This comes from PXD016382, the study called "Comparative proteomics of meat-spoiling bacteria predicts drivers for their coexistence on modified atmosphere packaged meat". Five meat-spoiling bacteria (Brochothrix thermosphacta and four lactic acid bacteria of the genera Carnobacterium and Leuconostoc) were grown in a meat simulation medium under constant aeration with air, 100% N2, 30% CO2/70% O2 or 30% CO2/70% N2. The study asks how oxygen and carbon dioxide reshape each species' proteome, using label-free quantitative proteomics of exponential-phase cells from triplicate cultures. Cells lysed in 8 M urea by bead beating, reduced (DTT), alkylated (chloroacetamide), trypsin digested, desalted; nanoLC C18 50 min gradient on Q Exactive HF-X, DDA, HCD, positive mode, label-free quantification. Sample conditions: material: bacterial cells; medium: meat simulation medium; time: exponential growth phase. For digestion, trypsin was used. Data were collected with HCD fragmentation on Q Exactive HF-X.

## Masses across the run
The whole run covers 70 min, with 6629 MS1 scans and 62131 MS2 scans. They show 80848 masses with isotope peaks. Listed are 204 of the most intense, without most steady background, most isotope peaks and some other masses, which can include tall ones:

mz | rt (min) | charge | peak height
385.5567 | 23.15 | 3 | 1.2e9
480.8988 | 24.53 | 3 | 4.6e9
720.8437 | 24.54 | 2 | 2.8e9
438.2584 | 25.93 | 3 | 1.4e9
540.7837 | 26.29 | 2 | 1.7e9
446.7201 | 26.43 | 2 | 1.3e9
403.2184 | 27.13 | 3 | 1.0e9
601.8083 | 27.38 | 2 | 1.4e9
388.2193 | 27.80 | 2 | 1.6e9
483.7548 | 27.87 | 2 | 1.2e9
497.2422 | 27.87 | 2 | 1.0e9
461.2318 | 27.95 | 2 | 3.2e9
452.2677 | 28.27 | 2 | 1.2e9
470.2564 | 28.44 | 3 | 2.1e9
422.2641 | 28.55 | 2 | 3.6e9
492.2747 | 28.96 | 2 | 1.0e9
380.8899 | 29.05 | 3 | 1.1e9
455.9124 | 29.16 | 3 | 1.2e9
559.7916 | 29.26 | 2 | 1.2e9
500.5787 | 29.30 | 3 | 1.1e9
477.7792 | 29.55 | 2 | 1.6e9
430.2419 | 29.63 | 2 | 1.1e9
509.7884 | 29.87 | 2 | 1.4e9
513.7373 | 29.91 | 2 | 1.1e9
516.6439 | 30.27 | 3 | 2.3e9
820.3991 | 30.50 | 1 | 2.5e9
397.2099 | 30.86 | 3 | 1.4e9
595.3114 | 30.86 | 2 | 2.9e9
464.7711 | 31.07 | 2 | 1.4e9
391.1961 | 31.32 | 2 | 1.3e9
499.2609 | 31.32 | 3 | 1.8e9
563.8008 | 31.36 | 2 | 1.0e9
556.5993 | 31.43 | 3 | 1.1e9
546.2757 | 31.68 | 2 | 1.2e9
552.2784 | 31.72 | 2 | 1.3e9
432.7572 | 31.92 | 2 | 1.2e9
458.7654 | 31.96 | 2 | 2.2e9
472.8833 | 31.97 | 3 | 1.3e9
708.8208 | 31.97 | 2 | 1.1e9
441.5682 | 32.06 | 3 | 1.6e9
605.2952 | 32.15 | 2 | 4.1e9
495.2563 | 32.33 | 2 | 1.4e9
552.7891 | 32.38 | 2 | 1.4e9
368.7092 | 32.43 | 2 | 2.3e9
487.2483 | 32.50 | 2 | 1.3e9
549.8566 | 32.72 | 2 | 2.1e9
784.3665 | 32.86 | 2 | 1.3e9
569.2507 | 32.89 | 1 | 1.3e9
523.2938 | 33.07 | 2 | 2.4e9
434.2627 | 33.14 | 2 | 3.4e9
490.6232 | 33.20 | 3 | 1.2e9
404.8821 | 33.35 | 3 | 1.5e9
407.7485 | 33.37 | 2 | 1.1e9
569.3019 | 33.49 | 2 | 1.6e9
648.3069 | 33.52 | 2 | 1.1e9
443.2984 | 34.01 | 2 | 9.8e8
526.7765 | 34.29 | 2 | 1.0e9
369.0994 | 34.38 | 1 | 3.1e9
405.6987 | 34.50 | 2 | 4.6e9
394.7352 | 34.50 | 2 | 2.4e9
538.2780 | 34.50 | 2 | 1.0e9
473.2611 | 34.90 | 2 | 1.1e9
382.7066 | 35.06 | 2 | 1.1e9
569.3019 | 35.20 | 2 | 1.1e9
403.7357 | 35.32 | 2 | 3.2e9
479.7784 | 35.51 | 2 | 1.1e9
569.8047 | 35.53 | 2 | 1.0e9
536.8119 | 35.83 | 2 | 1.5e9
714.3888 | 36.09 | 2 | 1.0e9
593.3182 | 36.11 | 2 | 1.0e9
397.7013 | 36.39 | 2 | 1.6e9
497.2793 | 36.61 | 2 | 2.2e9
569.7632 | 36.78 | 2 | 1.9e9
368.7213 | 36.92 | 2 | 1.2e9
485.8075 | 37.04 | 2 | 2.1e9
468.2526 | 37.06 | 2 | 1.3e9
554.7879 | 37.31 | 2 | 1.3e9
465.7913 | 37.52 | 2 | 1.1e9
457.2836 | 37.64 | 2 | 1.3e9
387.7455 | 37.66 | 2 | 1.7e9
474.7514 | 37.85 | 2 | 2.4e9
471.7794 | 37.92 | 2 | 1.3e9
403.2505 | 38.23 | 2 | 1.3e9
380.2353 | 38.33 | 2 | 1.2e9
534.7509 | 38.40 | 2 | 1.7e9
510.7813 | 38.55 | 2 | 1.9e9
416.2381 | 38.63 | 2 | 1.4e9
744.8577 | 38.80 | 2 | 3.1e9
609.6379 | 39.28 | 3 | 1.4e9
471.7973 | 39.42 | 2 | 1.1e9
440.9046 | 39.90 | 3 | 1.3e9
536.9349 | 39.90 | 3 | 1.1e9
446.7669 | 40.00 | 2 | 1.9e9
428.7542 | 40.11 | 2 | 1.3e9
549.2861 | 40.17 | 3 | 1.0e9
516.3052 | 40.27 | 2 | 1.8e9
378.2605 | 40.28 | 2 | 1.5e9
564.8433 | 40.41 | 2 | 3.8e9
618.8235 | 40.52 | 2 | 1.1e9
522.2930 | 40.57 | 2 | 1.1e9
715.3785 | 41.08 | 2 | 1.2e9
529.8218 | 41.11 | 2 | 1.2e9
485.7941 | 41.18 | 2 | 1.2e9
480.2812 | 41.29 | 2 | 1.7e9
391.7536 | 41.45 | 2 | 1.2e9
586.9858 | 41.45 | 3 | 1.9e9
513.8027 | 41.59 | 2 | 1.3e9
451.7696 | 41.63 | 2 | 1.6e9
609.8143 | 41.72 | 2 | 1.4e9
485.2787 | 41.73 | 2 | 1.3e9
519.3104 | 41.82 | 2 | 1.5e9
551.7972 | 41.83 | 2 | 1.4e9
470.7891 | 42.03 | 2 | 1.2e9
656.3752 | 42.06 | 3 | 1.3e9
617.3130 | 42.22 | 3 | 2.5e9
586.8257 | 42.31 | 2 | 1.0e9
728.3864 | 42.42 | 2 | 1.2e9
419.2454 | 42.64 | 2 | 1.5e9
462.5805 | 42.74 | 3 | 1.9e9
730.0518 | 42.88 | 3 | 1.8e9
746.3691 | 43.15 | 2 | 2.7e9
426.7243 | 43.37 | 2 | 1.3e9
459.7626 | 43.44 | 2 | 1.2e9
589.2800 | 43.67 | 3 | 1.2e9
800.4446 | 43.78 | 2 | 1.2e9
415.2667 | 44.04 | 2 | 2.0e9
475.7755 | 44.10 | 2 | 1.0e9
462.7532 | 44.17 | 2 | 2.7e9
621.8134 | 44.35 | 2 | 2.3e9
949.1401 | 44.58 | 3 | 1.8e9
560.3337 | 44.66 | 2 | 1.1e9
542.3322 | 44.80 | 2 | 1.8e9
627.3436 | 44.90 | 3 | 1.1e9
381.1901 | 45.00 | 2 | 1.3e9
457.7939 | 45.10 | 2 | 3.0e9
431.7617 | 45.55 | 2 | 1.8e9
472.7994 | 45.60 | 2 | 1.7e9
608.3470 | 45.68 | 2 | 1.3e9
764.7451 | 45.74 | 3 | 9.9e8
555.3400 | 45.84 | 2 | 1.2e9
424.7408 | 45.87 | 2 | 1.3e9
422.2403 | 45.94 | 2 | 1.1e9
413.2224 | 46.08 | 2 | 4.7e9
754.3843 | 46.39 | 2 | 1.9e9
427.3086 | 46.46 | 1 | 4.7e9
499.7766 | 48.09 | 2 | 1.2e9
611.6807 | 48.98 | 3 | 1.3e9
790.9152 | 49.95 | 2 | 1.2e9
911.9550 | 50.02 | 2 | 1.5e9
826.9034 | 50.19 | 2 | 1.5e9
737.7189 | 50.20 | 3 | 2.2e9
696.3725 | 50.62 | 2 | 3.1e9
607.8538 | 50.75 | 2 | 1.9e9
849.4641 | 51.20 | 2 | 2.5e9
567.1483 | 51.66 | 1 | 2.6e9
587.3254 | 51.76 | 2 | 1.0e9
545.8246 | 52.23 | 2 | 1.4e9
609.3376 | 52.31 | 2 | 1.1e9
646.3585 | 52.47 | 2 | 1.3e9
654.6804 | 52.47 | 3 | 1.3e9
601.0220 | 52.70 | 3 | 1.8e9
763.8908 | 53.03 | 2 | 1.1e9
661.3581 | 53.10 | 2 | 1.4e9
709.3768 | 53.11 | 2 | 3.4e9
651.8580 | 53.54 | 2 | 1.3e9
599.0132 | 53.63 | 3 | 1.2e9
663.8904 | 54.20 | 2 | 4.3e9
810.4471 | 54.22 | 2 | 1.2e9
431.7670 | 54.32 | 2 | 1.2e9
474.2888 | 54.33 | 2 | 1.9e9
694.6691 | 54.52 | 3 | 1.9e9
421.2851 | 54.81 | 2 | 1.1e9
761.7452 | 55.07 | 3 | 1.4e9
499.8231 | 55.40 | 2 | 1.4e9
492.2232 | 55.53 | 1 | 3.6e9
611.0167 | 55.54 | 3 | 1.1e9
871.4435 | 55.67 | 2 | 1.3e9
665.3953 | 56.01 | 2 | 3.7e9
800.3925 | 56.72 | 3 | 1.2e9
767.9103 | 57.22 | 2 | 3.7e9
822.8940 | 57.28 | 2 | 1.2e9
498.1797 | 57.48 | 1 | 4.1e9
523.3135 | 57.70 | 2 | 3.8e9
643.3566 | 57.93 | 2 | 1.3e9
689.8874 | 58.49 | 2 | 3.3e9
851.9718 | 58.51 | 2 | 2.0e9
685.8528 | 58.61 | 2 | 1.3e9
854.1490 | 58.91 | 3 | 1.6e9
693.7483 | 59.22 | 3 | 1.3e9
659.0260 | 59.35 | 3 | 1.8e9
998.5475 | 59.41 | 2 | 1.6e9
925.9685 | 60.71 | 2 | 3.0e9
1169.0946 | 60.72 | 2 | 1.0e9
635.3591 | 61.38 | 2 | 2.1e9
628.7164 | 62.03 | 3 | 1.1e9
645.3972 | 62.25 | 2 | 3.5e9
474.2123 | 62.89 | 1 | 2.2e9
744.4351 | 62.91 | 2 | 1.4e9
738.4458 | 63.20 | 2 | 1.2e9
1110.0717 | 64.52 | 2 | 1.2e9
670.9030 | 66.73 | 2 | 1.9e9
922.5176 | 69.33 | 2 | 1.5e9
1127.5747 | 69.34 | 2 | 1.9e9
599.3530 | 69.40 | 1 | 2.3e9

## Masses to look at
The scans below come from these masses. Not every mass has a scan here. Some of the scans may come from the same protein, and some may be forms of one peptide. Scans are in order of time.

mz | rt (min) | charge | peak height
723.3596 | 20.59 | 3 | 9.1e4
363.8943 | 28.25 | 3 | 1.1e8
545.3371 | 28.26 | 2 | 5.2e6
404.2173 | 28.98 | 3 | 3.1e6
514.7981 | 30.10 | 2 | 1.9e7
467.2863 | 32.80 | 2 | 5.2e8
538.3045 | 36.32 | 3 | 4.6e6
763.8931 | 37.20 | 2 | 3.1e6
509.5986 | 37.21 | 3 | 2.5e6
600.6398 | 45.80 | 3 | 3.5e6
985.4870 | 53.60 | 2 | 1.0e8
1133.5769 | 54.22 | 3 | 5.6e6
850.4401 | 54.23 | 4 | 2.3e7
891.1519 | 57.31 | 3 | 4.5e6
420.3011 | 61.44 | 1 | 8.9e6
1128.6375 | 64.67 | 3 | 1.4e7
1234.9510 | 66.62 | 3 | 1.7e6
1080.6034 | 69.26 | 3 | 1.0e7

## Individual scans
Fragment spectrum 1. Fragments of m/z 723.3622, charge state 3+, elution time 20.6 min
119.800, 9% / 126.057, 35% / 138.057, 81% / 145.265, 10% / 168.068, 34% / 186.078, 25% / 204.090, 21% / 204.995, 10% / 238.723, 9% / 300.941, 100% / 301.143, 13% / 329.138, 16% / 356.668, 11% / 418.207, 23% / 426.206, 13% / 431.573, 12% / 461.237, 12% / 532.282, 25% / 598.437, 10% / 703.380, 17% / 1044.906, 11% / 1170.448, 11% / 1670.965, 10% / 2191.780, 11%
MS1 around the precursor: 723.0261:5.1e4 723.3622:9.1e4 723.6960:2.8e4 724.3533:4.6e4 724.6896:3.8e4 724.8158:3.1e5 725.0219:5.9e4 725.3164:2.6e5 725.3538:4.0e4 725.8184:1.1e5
Likeliest peptide: no confident match

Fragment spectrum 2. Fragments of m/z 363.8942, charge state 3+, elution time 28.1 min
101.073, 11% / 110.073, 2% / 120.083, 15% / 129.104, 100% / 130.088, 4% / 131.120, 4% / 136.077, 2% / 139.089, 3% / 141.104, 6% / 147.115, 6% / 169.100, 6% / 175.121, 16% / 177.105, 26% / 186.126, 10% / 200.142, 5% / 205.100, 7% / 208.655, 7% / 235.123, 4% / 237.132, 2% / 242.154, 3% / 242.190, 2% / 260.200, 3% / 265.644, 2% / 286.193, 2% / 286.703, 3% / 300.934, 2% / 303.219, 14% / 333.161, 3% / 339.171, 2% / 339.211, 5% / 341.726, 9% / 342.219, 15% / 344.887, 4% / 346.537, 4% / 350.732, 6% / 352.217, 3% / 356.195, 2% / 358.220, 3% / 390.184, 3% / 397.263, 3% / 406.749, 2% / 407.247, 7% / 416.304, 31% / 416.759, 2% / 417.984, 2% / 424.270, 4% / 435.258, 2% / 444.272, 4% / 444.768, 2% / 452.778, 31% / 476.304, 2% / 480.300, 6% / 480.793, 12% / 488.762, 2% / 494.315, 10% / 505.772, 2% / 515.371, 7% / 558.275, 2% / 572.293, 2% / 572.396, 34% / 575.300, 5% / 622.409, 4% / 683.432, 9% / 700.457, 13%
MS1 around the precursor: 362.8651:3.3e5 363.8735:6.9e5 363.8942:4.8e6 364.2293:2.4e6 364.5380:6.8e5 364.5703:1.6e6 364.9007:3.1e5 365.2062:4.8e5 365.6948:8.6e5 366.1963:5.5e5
Likeliest peptide: GKGFQGVIKR, 0.99
Protein: Large ribosomal subunit protein uL3 (rplC, A0AAW9K4I3)
Identified fragments: {"imm. Q": 101.073, "imm. F": 120.083, "b2-NH3": 169.100, "y1": 175.121, "internal GF-CO": 177.105, "b2": 186.126, "y3-NH3^2": 200.142, "internal GF": 205.100, "y3^2": 208.655, "internal IK": 242.190, "y2-NH3": 286.193, "y5^2": 286.703, "y2": 303.219, "internal GFQ": 333.161, "y6-NH3^2": 342.219, "y9^3": 344.887, "y6^2": 350.732, "prec-NH3^3": 358.220, "internal GFQG": 390.184, "y3": 416.304, "y7^2": 424.270, "y8^2": 452.778, "y4": 515.371, "b6-NH3": 558.275, "y5": 572.396, "b6": 575.300, "y6-NH3": 683.432, "y6": 700.457}
Apparently also in the isolation window: LQNIKPHLK/3 at m/z 364.23, with y1 147.115, b2 242.154, y2 260.200, b3 356.195, y3 397.263, y4 494.315, y5 622.409

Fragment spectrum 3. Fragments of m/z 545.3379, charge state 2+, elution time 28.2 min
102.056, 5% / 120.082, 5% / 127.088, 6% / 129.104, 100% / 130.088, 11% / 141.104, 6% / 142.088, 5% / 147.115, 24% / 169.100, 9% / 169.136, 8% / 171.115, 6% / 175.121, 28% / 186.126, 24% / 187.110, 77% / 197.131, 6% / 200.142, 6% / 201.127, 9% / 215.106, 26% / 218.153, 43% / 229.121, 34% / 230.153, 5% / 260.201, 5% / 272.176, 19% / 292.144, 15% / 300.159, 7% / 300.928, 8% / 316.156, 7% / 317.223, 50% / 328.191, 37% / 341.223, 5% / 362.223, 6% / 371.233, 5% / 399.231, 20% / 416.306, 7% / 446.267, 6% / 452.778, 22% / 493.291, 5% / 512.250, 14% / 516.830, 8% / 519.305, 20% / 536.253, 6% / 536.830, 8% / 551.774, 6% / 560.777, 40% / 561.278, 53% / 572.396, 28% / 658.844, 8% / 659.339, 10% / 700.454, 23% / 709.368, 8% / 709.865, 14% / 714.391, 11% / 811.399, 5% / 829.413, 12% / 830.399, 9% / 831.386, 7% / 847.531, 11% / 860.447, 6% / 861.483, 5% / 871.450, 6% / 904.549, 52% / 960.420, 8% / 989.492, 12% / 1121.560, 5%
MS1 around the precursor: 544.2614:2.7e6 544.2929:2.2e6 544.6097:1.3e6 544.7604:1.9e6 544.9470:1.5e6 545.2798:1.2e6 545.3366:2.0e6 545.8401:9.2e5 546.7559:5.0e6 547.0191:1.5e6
Same neutral mass as scan 2, in a different charge state and at about the same time. Shared peaks include that scan's b2, y1, y3, y5, y6 and y8^2.
Likeliest peptide: GKGFQGVIKR, 0.99
Protein: Large ribosomal subunit protein uL3 (rplC, A0AAW9K4I3)
Identified fragments: {"imm. F": 120.082, "b2-NH3": 169.100, "y1": 175.121, "b2": 186.126, "y3": 416.306, "y8^2": 452.778, "y9^2": 516.830, "y5": 572.396, "y6": 700.454, "y7": 847.531, "y8": 904.549}

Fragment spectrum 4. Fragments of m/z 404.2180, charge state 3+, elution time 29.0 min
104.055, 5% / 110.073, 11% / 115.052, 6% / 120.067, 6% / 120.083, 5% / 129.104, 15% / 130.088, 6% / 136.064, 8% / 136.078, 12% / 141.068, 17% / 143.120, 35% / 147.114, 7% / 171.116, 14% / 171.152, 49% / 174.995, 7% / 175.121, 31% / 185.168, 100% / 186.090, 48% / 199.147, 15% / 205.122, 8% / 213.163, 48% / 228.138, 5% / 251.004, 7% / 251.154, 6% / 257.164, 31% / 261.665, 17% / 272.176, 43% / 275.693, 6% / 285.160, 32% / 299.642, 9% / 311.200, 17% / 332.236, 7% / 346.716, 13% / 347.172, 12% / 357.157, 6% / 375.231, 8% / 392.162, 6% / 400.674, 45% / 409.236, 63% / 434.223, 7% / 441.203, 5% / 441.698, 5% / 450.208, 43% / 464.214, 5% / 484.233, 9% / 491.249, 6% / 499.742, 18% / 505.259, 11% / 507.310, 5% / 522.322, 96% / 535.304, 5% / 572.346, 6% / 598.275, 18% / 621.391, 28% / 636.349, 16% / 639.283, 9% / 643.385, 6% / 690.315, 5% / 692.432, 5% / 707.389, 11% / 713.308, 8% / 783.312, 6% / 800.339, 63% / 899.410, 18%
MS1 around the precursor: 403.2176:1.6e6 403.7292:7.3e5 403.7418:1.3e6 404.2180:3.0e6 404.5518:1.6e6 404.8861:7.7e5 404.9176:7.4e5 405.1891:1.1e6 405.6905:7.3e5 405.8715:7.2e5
Likeliest peptide: VLVVSDNHGDR, 0.99
Protein: Phosphoesterase (RAK27_06850, A0AAW9JRY5)
Identified fragments: {"imm. H": 110.073, "y1": 175.121, "a2": 185.168, "b2": 213.163, "y5^2": 299.642, "y3": 347.172, "y6^2": 357.157, "y7-NH3^2": 392.162, "y7^2": 400.674, "y8-H2O^2": 441.203, "y8-NH3^2": 441.698, "y8^2": 450.208, "y4": 484.233, "y9^2": 499.742, "y5": 598.275, "y6": 713.308, "y7-NH3": 783.312, "y7": 800.339, "y8": 899.410}

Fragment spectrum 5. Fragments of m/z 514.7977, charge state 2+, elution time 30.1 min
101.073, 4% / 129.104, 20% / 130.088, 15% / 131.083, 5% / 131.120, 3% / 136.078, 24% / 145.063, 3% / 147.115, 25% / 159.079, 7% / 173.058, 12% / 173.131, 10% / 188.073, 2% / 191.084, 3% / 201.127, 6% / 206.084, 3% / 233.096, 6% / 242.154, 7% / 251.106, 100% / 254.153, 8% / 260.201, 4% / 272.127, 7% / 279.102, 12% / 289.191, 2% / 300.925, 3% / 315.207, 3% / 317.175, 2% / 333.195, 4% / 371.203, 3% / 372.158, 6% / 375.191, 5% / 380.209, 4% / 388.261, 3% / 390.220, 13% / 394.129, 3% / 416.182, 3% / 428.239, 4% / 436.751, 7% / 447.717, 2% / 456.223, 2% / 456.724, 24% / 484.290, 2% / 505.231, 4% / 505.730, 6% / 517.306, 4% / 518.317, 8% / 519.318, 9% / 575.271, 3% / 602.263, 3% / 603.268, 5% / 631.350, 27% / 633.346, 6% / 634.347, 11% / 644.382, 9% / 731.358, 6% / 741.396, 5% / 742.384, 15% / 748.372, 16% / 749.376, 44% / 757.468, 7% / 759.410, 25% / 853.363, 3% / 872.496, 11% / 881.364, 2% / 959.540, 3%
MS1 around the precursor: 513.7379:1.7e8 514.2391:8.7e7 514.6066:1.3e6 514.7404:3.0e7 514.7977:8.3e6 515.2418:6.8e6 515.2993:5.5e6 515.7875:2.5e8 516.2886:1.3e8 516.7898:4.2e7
Likeliest peptide: (carb)-EVLSNKPAK, 0.35
Protein: Large ribosomal subunit protein uL3 (rplC, A0AAW9K4I3), if the peptide is right
Identified fragments: {"y1-H2O": 129.104, "y1-NH3": 130.088, "a1": 145.063, "y1": 147.115, "b1": 173.058, "y2-NH3": 201.127, "b2": 272.127, "y3": 315.207, "y6": 644.382, "y7": 757.468}

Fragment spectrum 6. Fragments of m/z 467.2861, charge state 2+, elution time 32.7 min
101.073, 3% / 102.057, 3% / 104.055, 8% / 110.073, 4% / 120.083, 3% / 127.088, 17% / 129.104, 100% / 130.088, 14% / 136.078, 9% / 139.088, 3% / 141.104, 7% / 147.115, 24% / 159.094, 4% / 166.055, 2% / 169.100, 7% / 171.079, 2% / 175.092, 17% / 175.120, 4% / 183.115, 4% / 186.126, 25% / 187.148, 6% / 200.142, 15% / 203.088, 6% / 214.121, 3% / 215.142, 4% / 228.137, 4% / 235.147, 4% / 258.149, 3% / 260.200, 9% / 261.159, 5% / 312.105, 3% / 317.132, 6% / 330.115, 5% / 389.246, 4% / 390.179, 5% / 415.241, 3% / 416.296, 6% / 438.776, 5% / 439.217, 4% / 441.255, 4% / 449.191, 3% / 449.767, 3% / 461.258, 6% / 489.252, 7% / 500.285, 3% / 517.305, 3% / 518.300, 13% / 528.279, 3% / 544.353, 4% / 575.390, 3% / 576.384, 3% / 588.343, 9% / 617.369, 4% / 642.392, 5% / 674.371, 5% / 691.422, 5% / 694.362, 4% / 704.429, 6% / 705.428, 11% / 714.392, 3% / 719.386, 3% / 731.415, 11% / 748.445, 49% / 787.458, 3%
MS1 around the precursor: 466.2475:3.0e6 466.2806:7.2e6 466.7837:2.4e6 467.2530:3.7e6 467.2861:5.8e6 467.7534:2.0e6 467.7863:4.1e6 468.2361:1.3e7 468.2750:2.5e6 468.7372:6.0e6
Compared with scan 2, this peptide measures about 156.10 Da lighter. Shared peaks include scan 2's b2. Moved by the same mass: that scan's y2 to 147.115 (y1 here), y3 to 260.200 (y2 here), y5 to 416.296 (y4 here), y6 to 544.353 (y5 here).
Likeliest peptide: GKGFQGVIK, 0.99
Protein: Large ribosomal subunit protein uL3 (rplC, A0AAW9K4I3)
Identified fragments: {"imm. Q": 101.073, "imm. F": 120.083, "y1-H2O": 129.104, "y1-NH3": 130.088, "y1": 147.115, "b2-NH3": 169.100, "b2": 186.126, "y2": 260.200, "y4": 416.296, "y8^2": 438.776, "internal KGFQ": 461.258, "y5": 544.353, "b7": 674.371, "y6": 691.422, "y7-NH3": 731.415, "y7": 748.445, "b8": 787.458}
Apparently also in the isolation window: ESMAQLEK/2 at m/z 468.23, with y3 389.246, y4 517.305, y5 588.343, y6 719.386

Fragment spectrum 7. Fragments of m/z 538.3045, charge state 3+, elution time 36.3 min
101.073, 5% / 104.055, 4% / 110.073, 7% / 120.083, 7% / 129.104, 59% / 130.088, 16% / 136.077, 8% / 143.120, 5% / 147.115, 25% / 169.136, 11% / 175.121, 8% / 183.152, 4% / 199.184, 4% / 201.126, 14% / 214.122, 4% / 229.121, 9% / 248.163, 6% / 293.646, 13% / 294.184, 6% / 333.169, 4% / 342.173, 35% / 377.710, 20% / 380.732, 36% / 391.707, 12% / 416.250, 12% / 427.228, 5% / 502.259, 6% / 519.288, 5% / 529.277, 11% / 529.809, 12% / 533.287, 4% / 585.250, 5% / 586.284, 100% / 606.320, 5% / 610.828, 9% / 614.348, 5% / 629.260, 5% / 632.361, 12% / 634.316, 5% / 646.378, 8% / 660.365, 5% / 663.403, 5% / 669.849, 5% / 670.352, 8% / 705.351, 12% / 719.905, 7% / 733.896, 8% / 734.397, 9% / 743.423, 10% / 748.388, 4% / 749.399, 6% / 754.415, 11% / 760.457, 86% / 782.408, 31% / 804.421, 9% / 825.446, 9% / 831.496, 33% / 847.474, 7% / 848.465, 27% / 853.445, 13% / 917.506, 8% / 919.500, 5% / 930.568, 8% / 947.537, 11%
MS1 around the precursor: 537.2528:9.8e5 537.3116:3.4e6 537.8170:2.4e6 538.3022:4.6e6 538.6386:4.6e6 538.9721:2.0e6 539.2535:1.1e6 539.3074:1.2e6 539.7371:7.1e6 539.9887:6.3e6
Likeliest peptide: RPGSMGPVAPNRVFK, 0.99
Protein: Large ribosomal subunit protein uL3 (rplC, A0AAW9K4I3)
Identified fragments: {"imm. M": 104.055, "imm. F": 120.083, "y1-H2O": 129.104, "y1-NH3": 130.088, "y1": 147.115, "b6^2": 293.646, "y2": 294.184, "b7-H2O^2": 333.169, "b7^2": 342.173, "y6^2": 380.732, "b8^2": 391.707, "y7^2": 416.250, "b9^2": 427.228, "b6": 586.284, "b12^2": 610.828, "internal PNRVF": 614.348, "y5-NH3": 646.378, "b13^2": 660.365, "y5": 663.403, "b14^2": 733.896, "b14^2 iso1": 734.397, "y6-NH3": 743.423, "a8": 754.415, "y6": 760.457, "b8": 782.408, "a9": 825.446, "y7": 831.496, "b9": 853.445, "y8": 930.568}
Apparently also in the isolation window: M(ox)TAQHILVADEATAK/3 at m/z 538.95, with y5 519.288, b5 585.250, y6 634.316, y7 705.351, y8 804.421, y9 917.506

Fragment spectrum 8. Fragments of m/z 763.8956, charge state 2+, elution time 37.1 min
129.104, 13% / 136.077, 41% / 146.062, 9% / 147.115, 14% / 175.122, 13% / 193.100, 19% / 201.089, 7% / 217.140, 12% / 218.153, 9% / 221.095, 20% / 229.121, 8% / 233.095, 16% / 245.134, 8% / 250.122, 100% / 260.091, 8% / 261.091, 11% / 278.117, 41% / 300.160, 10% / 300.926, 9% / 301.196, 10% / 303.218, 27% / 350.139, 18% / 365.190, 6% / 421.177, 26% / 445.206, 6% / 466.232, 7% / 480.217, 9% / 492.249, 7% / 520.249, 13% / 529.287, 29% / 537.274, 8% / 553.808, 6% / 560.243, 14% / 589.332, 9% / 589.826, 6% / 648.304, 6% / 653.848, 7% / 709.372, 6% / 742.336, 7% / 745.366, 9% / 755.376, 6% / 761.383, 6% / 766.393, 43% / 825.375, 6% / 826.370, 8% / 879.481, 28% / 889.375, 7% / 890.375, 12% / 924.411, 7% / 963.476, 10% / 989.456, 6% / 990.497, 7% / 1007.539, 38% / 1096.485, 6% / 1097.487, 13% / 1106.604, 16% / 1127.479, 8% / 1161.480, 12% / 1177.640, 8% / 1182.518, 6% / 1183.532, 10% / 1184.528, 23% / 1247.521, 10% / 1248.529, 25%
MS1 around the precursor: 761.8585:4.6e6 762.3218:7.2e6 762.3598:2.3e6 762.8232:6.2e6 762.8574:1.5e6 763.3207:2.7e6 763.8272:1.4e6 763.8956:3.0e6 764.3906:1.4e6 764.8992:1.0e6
Likeliest peptide: GYEAVQLGYQDKR, 0.99
Protein: Large ribosomal subunit protein uL3 (rplC, A0AAW9K4I3)
Identified fragments: {"imm. Y": 136.077, "y1": 175.122, "a2": 193.100, "b2": 221.095, "internal EAV": 300.160, "y2": 303.218, "b3": 350.139, "b4": 421.177, "a5": 492.249, "b5": 520.249, "y9^2": 553.808, "y10^2": 589.332, "b6": 648.304, "y11^2": 653.848, "y5": 709.372, "prec-NH3^2": 755.376, "y6": 766.393, "y7": 879.481, "b9-H2O": 963.476, "y8": 1007.539, "y9": 1106.604, "y10": 1177.640}

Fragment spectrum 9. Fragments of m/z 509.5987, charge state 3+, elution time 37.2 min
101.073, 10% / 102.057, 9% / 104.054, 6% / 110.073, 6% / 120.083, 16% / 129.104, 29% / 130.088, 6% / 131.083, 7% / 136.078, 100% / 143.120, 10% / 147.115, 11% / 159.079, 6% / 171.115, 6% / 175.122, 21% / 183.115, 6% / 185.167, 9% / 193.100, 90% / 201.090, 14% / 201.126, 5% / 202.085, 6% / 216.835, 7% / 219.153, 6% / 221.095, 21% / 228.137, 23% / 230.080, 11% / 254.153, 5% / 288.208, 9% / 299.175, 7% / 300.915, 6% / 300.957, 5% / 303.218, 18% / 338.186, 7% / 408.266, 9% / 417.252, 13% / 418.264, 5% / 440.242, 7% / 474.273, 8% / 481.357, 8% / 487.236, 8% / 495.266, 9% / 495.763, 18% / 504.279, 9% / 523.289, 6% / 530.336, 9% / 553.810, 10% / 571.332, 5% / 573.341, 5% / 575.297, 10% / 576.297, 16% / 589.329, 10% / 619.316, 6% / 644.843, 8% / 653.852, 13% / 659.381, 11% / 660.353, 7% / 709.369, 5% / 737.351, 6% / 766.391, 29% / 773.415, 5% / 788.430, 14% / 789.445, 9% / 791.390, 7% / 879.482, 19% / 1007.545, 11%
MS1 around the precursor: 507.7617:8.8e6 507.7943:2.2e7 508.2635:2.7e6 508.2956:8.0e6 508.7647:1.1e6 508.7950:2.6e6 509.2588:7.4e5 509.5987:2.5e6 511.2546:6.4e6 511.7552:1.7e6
Same neutral mass as scan 8, at another charge and at about the same time. Shared peaks include scan 8's y2, y5, y6, y7, y8, y9^2, y10^2 and y11^2.
Likeliest peptide: GYEAVQLGYQDKR, 0.99
Protein: Large ribosomal subunit protein uL3 (rplC, A0AAW9K4I3)
Identified fragments: {"imm. Q": 101.073, "imm. E": 102.057, "imm. Y": 136.078, "internal AV-CO": 143.120, "internal AV": 171.115, "y1": 175.122, "a2": 193.100, "internal EA": 201.090, "b2": 221.095, "internal VQ": 228.137, "internal AVQ": 299.175, "y2": 303.218, "y7^2": 440.242, "y8-H2O^2": 495.266, "y8-NH3^2": 495.763, "y8^2": 504.279, "y9^2": 553.810, "y10^2": 589.329, "y11-H2O^2": 644.843, "y11^2": 653.852, "y5": 709.369, "y6": 766.391, "y7": 879.482, "y8": 1007.545}

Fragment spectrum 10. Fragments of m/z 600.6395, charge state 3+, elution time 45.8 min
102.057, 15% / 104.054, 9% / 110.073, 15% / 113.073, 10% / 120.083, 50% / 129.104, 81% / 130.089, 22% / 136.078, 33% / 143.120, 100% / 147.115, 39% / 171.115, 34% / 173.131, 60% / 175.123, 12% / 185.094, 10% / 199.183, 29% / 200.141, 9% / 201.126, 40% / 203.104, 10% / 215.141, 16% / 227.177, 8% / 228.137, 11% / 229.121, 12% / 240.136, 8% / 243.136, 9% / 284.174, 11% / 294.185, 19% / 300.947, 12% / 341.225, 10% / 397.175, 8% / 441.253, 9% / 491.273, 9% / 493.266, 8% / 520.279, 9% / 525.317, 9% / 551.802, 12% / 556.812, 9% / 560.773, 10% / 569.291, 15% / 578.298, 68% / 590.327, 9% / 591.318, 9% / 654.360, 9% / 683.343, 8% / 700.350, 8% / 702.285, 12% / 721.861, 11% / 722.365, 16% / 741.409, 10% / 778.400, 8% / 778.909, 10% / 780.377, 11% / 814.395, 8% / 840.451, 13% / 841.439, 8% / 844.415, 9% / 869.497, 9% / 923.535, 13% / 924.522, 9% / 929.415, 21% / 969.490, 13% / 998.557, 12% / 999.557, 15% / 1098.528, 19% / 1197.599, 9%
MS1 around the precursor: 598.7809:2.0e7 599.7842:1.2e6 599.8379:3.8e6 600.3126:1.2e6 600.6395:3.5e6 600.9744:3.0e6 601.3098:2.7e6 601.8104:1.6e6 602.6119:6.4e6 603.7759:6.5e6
Likeliest peptide: GLETTTVQ(deam)EWELQHK, 0.99
Protein: Glucose 1-dehydrogenase (RAK27_07250, A0AAW9K847)
Identified fragments: {"imm. E": 102.057, "imm. H": 110.073, "y1-H2O": 129.104, "y1-NH3": 130.089, "a2": 143.120, "y1": 147.115, "b2": 171.115, "y2": 284.174, "y4": 525.317, "y5": 654.360, "y11^2": 700.350, "b8-NH3": 814.395, "y6": 840.451, "y7": 969.490, "y8": 1098.528, "y9": 1197.599}

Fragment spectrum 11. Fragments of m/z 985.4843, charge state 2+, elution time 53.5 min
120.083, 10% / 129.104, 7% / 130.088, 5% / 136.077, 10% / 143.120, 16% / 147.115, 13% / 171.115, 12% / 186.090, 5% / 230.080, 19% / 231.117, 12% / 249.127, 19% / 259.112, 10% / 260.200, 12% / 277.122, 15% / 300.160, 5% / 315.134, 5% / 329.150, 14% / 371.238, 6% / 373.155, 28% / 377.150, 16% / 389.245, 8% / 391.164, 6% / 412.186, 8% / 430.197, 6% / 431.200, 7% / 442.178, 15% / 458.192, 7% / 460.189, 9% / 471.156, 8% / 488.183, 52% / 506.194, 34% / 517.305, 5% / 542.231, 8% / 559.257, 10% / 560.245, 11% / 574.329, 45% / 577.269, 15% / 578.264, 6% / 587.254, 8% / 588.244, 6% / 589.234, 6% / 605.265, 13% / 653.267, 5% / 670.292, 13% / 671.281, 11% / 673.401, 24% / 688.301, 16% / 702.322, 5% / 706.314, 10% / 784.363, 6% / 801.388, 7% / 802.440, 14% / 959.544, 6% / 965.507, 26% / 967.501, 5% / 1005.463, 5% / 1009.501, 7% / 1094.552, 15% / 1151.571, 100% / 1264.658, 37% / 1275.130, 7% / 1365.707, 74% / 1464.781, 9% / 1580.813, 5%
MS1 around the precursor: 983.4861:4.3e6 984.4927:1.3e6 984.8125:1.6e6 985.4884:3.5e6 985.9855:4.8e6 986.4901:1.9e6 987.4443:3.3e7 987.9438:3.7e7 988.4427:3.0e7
Likeliest peptide: EFNDVTLGEYEVGQEIK, 0.99
Protein: Large ribosomal subunit protein uL3 (rplC, A0AAW9K4I3)
Identified fragments: {"imm. F": 120.083, "y1-H2O": 129.104, "y1-NH3": 130.088, "imm. Y": 136.077, "internal LG-CO": 143.120, "y1": 147.115, "internal LG": 171.115, "internal GQ": 186.090, "internal ND": 230.080, "a2": 249.127, "b2-H2O": 259.112, "y2": 260.200, "b2": 277.122, "internal LGE": 300.160, "internal GQE": 315.134, "internal NDV": 329.150, "y3-H2O": 371.238, "b3-H2O": 373.155, "internal FND": 377.150, "y3": 389.245, "b3": 391.164, "internal NDVT": 430.197, "b4-H2O": 488.183, "b4": 506.194, "y4": 517.305, "y5": 574.329, "a5": 577.269, "b5-H2O": 587.254, "b5-NH3": 588.244, "b5": 605.265, "y6": 673.401, "b6-H2O": 688.301, "b6": 706.314, "b7-H2O": 801.388, "y7": 802.440, "y8": 965.507, "b9": 1005.463, "y9": 1094.552, "y10": 1151.571, "y11": 1264.658, "y12": 1365.707, "y13": 1464.781}

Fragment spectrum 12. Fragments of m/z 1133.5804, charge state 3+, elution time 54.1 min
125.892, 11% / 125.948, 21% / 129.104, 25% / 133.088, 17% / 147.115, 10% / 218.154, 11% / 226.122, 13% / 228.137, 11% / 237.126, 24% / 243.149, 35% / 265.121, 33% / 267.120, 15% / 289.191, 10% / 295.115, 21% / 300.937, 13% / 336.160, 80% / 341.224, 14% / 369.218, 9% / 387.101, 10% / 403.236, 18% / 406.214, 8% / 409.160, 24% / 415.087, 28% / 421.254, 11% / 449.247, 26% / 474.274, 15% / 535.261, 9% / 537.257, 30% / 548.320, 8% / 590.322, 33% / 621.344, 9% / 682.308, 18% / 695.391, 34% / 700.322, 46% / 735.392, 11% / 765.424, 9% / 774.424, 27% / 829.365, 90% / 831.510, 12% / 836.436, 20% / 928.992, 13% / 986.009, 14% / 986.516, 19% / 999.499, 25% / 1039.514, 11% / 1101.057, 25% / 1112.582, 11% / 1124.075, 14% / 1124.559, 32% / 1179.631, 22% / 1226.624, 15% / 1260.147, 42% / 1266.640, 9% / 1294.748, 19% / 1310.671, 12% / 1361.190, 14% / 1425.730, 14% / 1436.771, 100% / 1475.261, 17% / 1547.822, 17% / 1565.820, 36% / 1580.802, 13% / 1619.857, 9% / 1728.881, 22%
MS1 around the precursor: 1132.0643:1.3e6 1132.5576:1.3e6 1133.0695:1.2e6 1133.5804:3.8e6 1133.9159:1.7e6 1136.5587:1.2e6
Likeliest peptide: TYAIVETTPEEIDVTYYDPTHKPVGGLNFK at M+1, 0.90
Protein: Phosphoesterase (RAK27_06850, A0AAW9JRY5)
Identified fragments: {"y1-H2O": 129.104, "y1": 147.115, "a2": 237.126, "b2": 265.121, "b3": 336.160, "b4": 449.247, "b5": 548.320, "y22^2": 1260.147, "y12": 1294.748, "y23^2": 1310.671, "y24^2": 1361.190, "y25^2": 1425.730, "y26^2": 1475.261}

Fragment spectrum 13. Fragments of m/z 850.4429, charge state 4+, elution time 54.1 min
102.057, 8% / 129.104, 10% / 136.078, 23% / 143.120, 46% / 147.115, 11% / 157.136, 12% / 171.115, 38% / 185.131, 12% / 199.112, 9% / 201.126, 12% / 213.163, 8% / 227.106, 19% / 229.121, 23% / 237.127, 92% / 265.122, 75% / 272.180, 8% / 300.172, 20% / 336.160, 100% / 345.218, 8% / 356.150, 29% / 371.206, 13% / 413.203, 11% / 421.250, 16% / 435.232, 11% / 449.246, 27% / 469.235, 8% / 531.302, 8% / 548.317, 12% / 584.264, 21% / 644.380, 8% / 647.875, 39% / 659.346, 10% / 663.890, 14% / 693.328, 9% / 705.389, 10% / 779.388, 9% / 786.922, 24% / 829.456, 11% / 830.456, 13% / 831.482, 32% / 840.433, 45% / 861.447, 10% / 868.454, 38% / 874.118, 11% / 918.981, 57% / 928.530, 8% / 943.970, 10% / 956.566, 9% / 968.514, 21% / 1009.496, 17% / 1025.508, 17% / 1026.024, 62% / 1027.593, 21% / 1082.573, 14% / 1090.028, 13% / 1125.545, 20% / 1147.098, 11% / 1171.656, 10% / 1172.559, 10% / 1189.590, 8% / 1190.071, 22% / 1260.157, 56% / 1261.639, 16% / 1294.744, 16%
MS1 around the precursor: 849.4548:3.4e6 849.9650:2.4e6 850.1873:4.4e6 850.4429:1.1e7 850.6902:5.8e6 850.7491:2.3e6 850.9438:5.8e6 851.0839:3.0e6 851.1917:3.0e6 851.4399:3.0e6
Likeliest peptide: TYAIVETTPEEIDVTYYDPTHKPVGGLNFK at M+1, 0.99
Protein: Phosphoesterase (RAK27_06850, A0AAW9JRY5)
Identified fragments: {"imm. E": 102.057, "y1-H2O": 129.104, "imm. Y": 136.078, "internal GL-CO": 143.120, "y1": 147.115, "internal AI-CO": 157.136, "internal GL": 171.115, "internal AI": 185.131, "internal TP": 199.112, "internal VT": 201.126, "internal IV": 213.163, "internal PE": 227.106, "internal VE": 229.121, "a2": 237.127, "b2": 265.122, "b3": 336.160, "internal PEE": 356.150, "a4": 421.250, "b4": 449.246, "internal PEEI": 469.235, "b5": 548.317, "internal PEEID": 584.264, "y12^2": 647.875, "b6-H2O": 659.346, "y13^2": 705.389, "y14^2": 786.922, "y8": 831.482, "y22^3": 840.433, "b8-H2O": 861.447, "y15^2": 868.454, "y23^3": 874.118, "y16^2": 918.981, "y17^2": 968.514, "y18^2": 1026.024, "y19^2": 1082.573, "y20^2": 1147.098, "y12": 1294.744}

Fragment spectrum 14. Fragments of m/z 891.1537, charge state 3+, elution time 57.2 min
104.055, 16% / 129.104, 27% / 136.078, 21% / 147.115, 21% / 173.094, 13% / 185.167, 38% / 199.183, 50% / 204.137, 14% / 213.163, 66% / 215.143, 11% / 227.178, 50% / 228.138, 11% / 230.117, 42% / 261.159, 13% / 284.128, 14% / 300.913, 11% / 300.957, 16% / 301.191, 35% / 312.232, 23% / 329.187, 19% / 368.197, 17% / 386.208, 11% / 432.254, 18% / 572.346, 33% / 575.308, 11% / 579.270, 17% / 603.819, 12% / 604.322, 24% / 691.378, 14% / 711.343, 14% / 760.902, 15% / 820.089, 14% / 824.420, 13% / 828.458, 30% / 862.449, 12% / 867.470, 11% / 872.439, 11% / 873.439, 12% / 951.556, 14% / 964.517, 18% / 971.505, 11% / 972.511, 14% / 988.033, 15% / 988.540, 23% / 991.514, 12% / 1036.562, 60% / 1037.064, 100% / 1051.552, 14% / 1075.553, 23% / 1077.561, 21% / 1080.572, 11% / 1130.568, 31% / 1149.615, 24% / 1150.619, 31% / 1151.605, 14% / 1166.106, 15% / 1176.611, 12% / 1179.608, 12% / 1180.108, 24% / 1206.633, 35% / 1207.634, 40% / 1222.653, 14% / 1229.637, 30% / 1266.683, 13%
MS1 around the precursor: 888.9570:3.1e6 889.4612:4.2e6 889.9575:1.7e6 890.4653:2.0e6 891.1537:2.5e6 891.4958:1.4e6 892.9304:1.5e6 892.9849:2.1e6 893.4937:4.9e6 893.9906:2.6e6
Likeliest peptide: VLVVSDNHGDRDVLVDLINTYEGK at M+1, 0.90
Protein: Phosphoesterase (RAK27_06850, A0AAW9JRY5)
Identified fragments: {"y1-H2O": 129.104, "imm. Y": 136.078, "y1": 147.115, "a2": 185.167, "y2": 204.137, "b2": 213.163, "b3": 312.232, "internal INT": 329.187, "y6": 711.343, "y22^3": 820.089, "y7": 824.420, "b16^2": 867.470, "y17^2": 972.511, "y20^2": 1130.568, "y10": 1151.605, "y21^2": 1180.108, "y22^2": 1229.637}

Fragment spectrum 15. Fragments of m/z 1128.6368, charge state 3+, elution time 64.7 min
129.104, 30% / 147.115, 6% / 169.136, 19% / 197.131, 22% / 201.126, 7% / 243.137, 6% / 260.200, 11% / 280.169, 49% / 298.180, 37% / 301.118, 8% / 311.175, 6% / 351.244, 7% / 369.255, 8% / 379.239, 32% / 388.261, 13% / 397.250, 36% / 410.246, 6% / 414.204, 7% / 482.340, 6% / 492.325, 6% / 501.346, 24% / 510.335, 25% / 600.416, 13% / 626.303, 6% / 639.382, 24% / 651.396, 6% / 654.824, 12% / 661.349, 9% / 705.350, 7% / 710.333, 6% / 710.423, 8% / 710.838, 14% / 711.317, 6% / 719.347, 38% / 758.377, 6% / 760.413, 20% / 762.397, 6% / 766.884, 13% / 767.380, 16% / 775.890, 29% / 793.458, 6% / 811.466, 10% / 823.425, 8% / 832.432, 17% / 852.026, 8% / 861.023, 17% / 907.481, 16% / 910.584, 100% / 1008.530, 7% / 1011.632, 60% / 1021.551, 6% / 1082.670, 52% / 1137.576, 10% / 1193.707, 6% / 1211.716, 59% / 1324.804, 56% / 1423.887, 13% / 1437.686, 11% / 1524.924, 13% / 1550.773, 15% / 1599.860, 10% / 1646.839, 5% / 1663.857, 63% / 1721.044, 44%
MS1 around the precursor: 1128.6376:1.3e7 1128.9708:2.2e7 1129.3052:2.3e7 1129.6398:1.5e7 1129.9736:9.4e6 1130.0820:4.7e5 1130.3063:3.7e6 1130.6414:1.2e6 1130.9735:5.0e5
Likeliest peptide: KVGM(ox)TQVFTENGELIPVTVIEATPNVVLQLK, 0.99
Protein: Large ribosomal subunit protein uL3 (rplC, A0AAW9K4I3)
Identified fragments: {"y1-H2O": 129.104, "y1": 147.115, "internal PV-CO": 169.136, "internal PV": 197.131, "internal VT": 201.126, "internal EL": 243.137, "y2": 260.200, "internal PVT-H2O": 280.169, "internal PVT": 298.180, "internal ENG": 301.118, "internal PNV": 311.175, "y3": 388.261, "internal PVTV": 397.250, "internal PNVV": 410.246, "internal NGEL": 414.204, "y4": 501.346, "internal PVTVI": 510.335, "y5": 600.416, "internal PVTVIE": 639.382, "internal PNVVLQ": 651.396, "b12^2": 654.824, "b6": 661.349, "b13-NH3^2": 710.838, "b13^2": 719.347, "b7": 760.413, "b14-H2O^2": 766.884, "b14-NH3^2": 767.380, "b14^2": 775.890, "b15-H2O^2": 823.425, "b15^2": 832.432, "y16-H2O^2": 852.026, "y16^2": 861.023, "b8": 907.481, "y8": 910.584, "b9": 1008.530, "y9": 1011.632, "b19-H2O^2": 1021.551, "y10": 1082.670, "b10": 1137.576, "y11-H2O": 1193.707, "y11": 1211.716, "y12": 1324.804, "b13": 1437.686, "y14": 1524.924, "b14": 1550.773, "b15-CH4SO": 1599.860, "b15-NH3": 1646.839, "b15": 1663.857, "y16": 1721.044}

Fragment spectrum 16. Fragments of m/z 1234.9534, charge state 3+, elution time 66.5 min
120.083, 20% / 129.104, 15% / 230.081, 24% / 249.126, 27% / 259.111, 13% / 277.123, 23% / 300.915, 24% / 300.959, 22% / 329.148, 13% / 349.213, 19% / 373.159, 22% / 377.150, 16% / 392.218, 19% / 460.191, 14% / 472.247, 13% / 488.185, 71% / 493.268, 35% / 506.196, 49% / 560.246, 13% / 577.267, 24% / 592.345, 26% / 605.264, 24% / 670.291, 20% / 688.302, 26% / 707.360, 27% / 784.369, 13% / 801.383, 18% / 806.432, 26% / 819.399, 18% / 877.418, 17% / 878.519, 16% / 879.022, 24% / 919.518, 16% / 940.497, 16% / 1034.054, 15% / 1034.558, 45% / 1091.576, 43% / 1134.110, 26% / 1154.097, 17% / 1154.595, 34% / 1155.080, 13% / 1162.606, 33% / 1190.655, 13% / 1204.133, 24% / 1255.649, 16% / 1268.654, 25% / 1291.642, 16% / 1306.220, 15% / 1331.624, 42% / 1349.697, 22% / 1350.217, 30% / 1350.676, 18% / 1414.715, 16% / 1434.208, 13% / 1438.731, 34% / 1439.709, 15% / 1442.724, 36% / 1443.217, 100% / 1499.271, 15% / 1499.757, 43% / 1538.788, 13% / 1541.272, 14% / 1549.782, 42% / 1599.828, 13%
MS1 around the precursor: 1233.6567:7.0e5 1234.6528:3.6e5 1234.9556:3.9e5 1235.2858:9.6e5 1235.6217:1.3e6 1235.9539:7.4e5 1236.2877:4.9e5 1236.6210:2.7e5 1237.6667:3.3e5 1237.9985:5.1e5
Against scan 11, this peptide measures about 1732.88 Da heavier. Recurring here: that scan's b2, b4 and b5.
Likeliest peptide: EFNDVTLGEYEVGQEIKVDVFEAGDIVDVTGTSK, 0.99
Protein: Large ribosomal subunit protein uL3 (rplC, A0AAW9K4I3)
Identified fragments: {"imm. F": 120.083, "y1-H2O": 129.104, "internal ND": 230.081, "a2": 249.126, "b2-H2O": 259.111, "b2": 277.123, "internal NDV": 329.148, "b3-H2O": 373.159, "internal FND": 377.150, "y4": 392.218, "b4-H2O": 488.185, "y5": 493.268, "b4": 506.196, "a5": 577.267, "y6": 592.345, "b5": 605.264, "b6-H2O": 688.302, "y7": 707.360, "b7-H2O": 801.383, "y8": 806.432, "b7": 819.399, "y9": 919.518, "y18^2": 940.497, "y10": 1034.558, "y11": 1091.576, "y22^2": 1154.097, "y22^2 iso1": 1154.595, "y12": 1162.606, "y13": 1291.642, "y25^2": 1349.697, "y27-NH3^2": 1434.208, "y14": 1438.731, "y27^2": 1442.724, "y27^2 iso1": 1443.217, "y28^2": 1499.271, "y29-NH3^2": 1541.272, "y29^2": 1549.782}

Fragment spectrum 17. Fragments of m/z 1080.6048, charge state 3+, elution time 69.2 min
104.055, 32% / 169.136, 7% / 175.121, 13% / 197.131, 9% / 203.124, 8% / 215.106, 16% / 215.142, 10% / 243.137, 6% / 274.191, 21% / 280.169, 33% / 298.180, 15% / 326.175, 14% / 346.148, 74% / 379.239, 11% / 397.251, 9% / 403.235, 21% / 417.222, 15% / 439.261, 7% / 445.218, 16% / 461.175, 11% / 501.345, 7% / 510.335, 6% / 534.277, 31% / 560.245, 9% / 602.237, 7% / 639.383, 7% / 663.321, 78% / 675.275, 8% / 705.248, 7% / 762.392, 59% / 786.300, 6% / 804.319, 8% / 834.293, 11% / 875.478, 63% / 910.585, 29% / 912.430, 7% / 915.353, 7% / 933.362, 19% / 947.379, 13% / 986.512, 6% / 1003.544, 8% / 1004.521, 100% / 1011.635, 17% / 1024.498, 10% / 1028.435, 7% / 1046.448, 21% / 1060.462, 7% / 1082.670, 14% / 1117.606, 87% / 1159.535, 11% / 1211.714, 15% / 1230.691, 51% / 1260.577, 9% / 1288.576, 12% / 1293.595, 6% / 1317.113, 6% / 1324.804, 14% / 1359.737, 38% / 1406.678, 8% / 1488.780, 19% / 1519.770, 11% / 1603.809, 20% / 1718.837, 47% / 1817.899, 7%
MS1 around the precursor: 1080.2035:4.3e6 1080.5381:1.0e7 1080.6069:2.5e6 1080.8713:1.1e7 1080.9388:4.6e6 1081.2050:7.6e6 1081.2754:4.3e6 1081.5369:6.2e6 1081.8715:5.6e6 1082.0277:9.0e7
Against scan 15, the neutral mass is about 144.10 Da lighter. Recurring here: scan 15's y4, y8, y9, y10, y11 and y12. Moved by the same mass: that scan's b13 to 1293.595 (b12 here), b14 to 1406.678 (b13 here), b15 to 1519.770 (b14 here).
Likeliest peptide: VGMTQVFTENGELIPVTVIEATPNVVLQLK, 0.90
Protein: Large ribosomal subunit protein uL3 (rplC, A0AAW9K4I3)
Identified fragments: {"imm. M": 104.055, "y4": 501.345, "y8": 910.585, "y9": 1011.635, "y10": 1082.670, "y11": 1211.714, "y23-NH3^2": 1230.691, "b12": 1293.595, "y12": 1324.804, "b13": 1406.678, "b14": 1519.770}

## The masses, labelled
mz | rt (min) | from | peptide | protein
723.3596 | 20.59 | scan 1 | not assigned | -
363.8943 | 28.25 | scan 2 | GKGFQGVIKR | rplC
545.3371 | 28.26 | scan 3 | GKGFQGVIKR | rplC
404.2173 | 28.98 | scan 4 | VLVVSDNHGDR | Phosphoesterase (A0AAW9JRY5)
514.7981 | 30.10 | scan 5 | (carb)-EVLSNKPAK (only a guess) | rplC, if the peptide is right
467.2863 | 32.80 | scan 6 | GKGFQGVIK | rplC
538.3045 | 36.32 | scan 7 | RPGSMGPVAPNRVFK | rplC
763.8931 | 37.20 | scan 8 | GYEAVQLGYQDKR | rplC
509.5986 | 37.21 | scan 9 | GYEAVQLGYQDKR | rplC
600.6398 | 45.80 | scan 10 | GLETTTVQ(deam)EWELQHK | Glucose 1-dehydrogenase (A0AAW9K847)
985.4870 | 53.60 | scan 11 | EFNDVTLGEYEVGQEIK | rplC
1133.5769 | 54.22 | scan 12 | TYAIVETTPEEIDVTYYDPTHKPVGGLNFK at M+1 | Phosphoesterase (A0AAW9JRY5)
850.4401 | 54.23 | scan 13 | TYAIVETTPEEIDVTYYDPTHKPVGGLNFK at M+1 | Phosphoesterase (A0AAW9JRY5)
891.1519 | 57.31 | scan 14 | VLVVSDNHGDRDVLVDLINTYEGK at M+1 | Phosphoesterase (A0AAW9JRY5)
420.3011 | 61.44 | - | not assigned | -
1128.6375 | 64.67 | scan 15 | KVGM(ox)TQVFTENGELIPVTVIEATPNVVLQLK | rplC
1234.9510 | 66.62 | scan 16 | EFNDVTLGEYEVGQEIKVDVFEAGDIVDVTGTSK | rplC
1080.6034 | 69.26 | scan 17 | VGMTQVFTENGELIPVTVIEATPNVVLQLK | rplC

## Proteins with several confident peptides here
- Scans 2, 3, 6, 7, 8, 9, 11, 15, 16 and 17: 8 peptides of Large ribosomal subunit protein uL3 (rplC, A0AAW9K4I3). These scans cover residues 9-39, 45-57, 82-125 and 142-156 of its 211 residues. Scan 5 may belong here too.
- Scans 4, 12, 13 and 14: 3 peptides of Phosphoesterase (RAK27_06850, A0AAW9JRY5). These scans cover residues 3-26 and 139-168 of its 171 residues.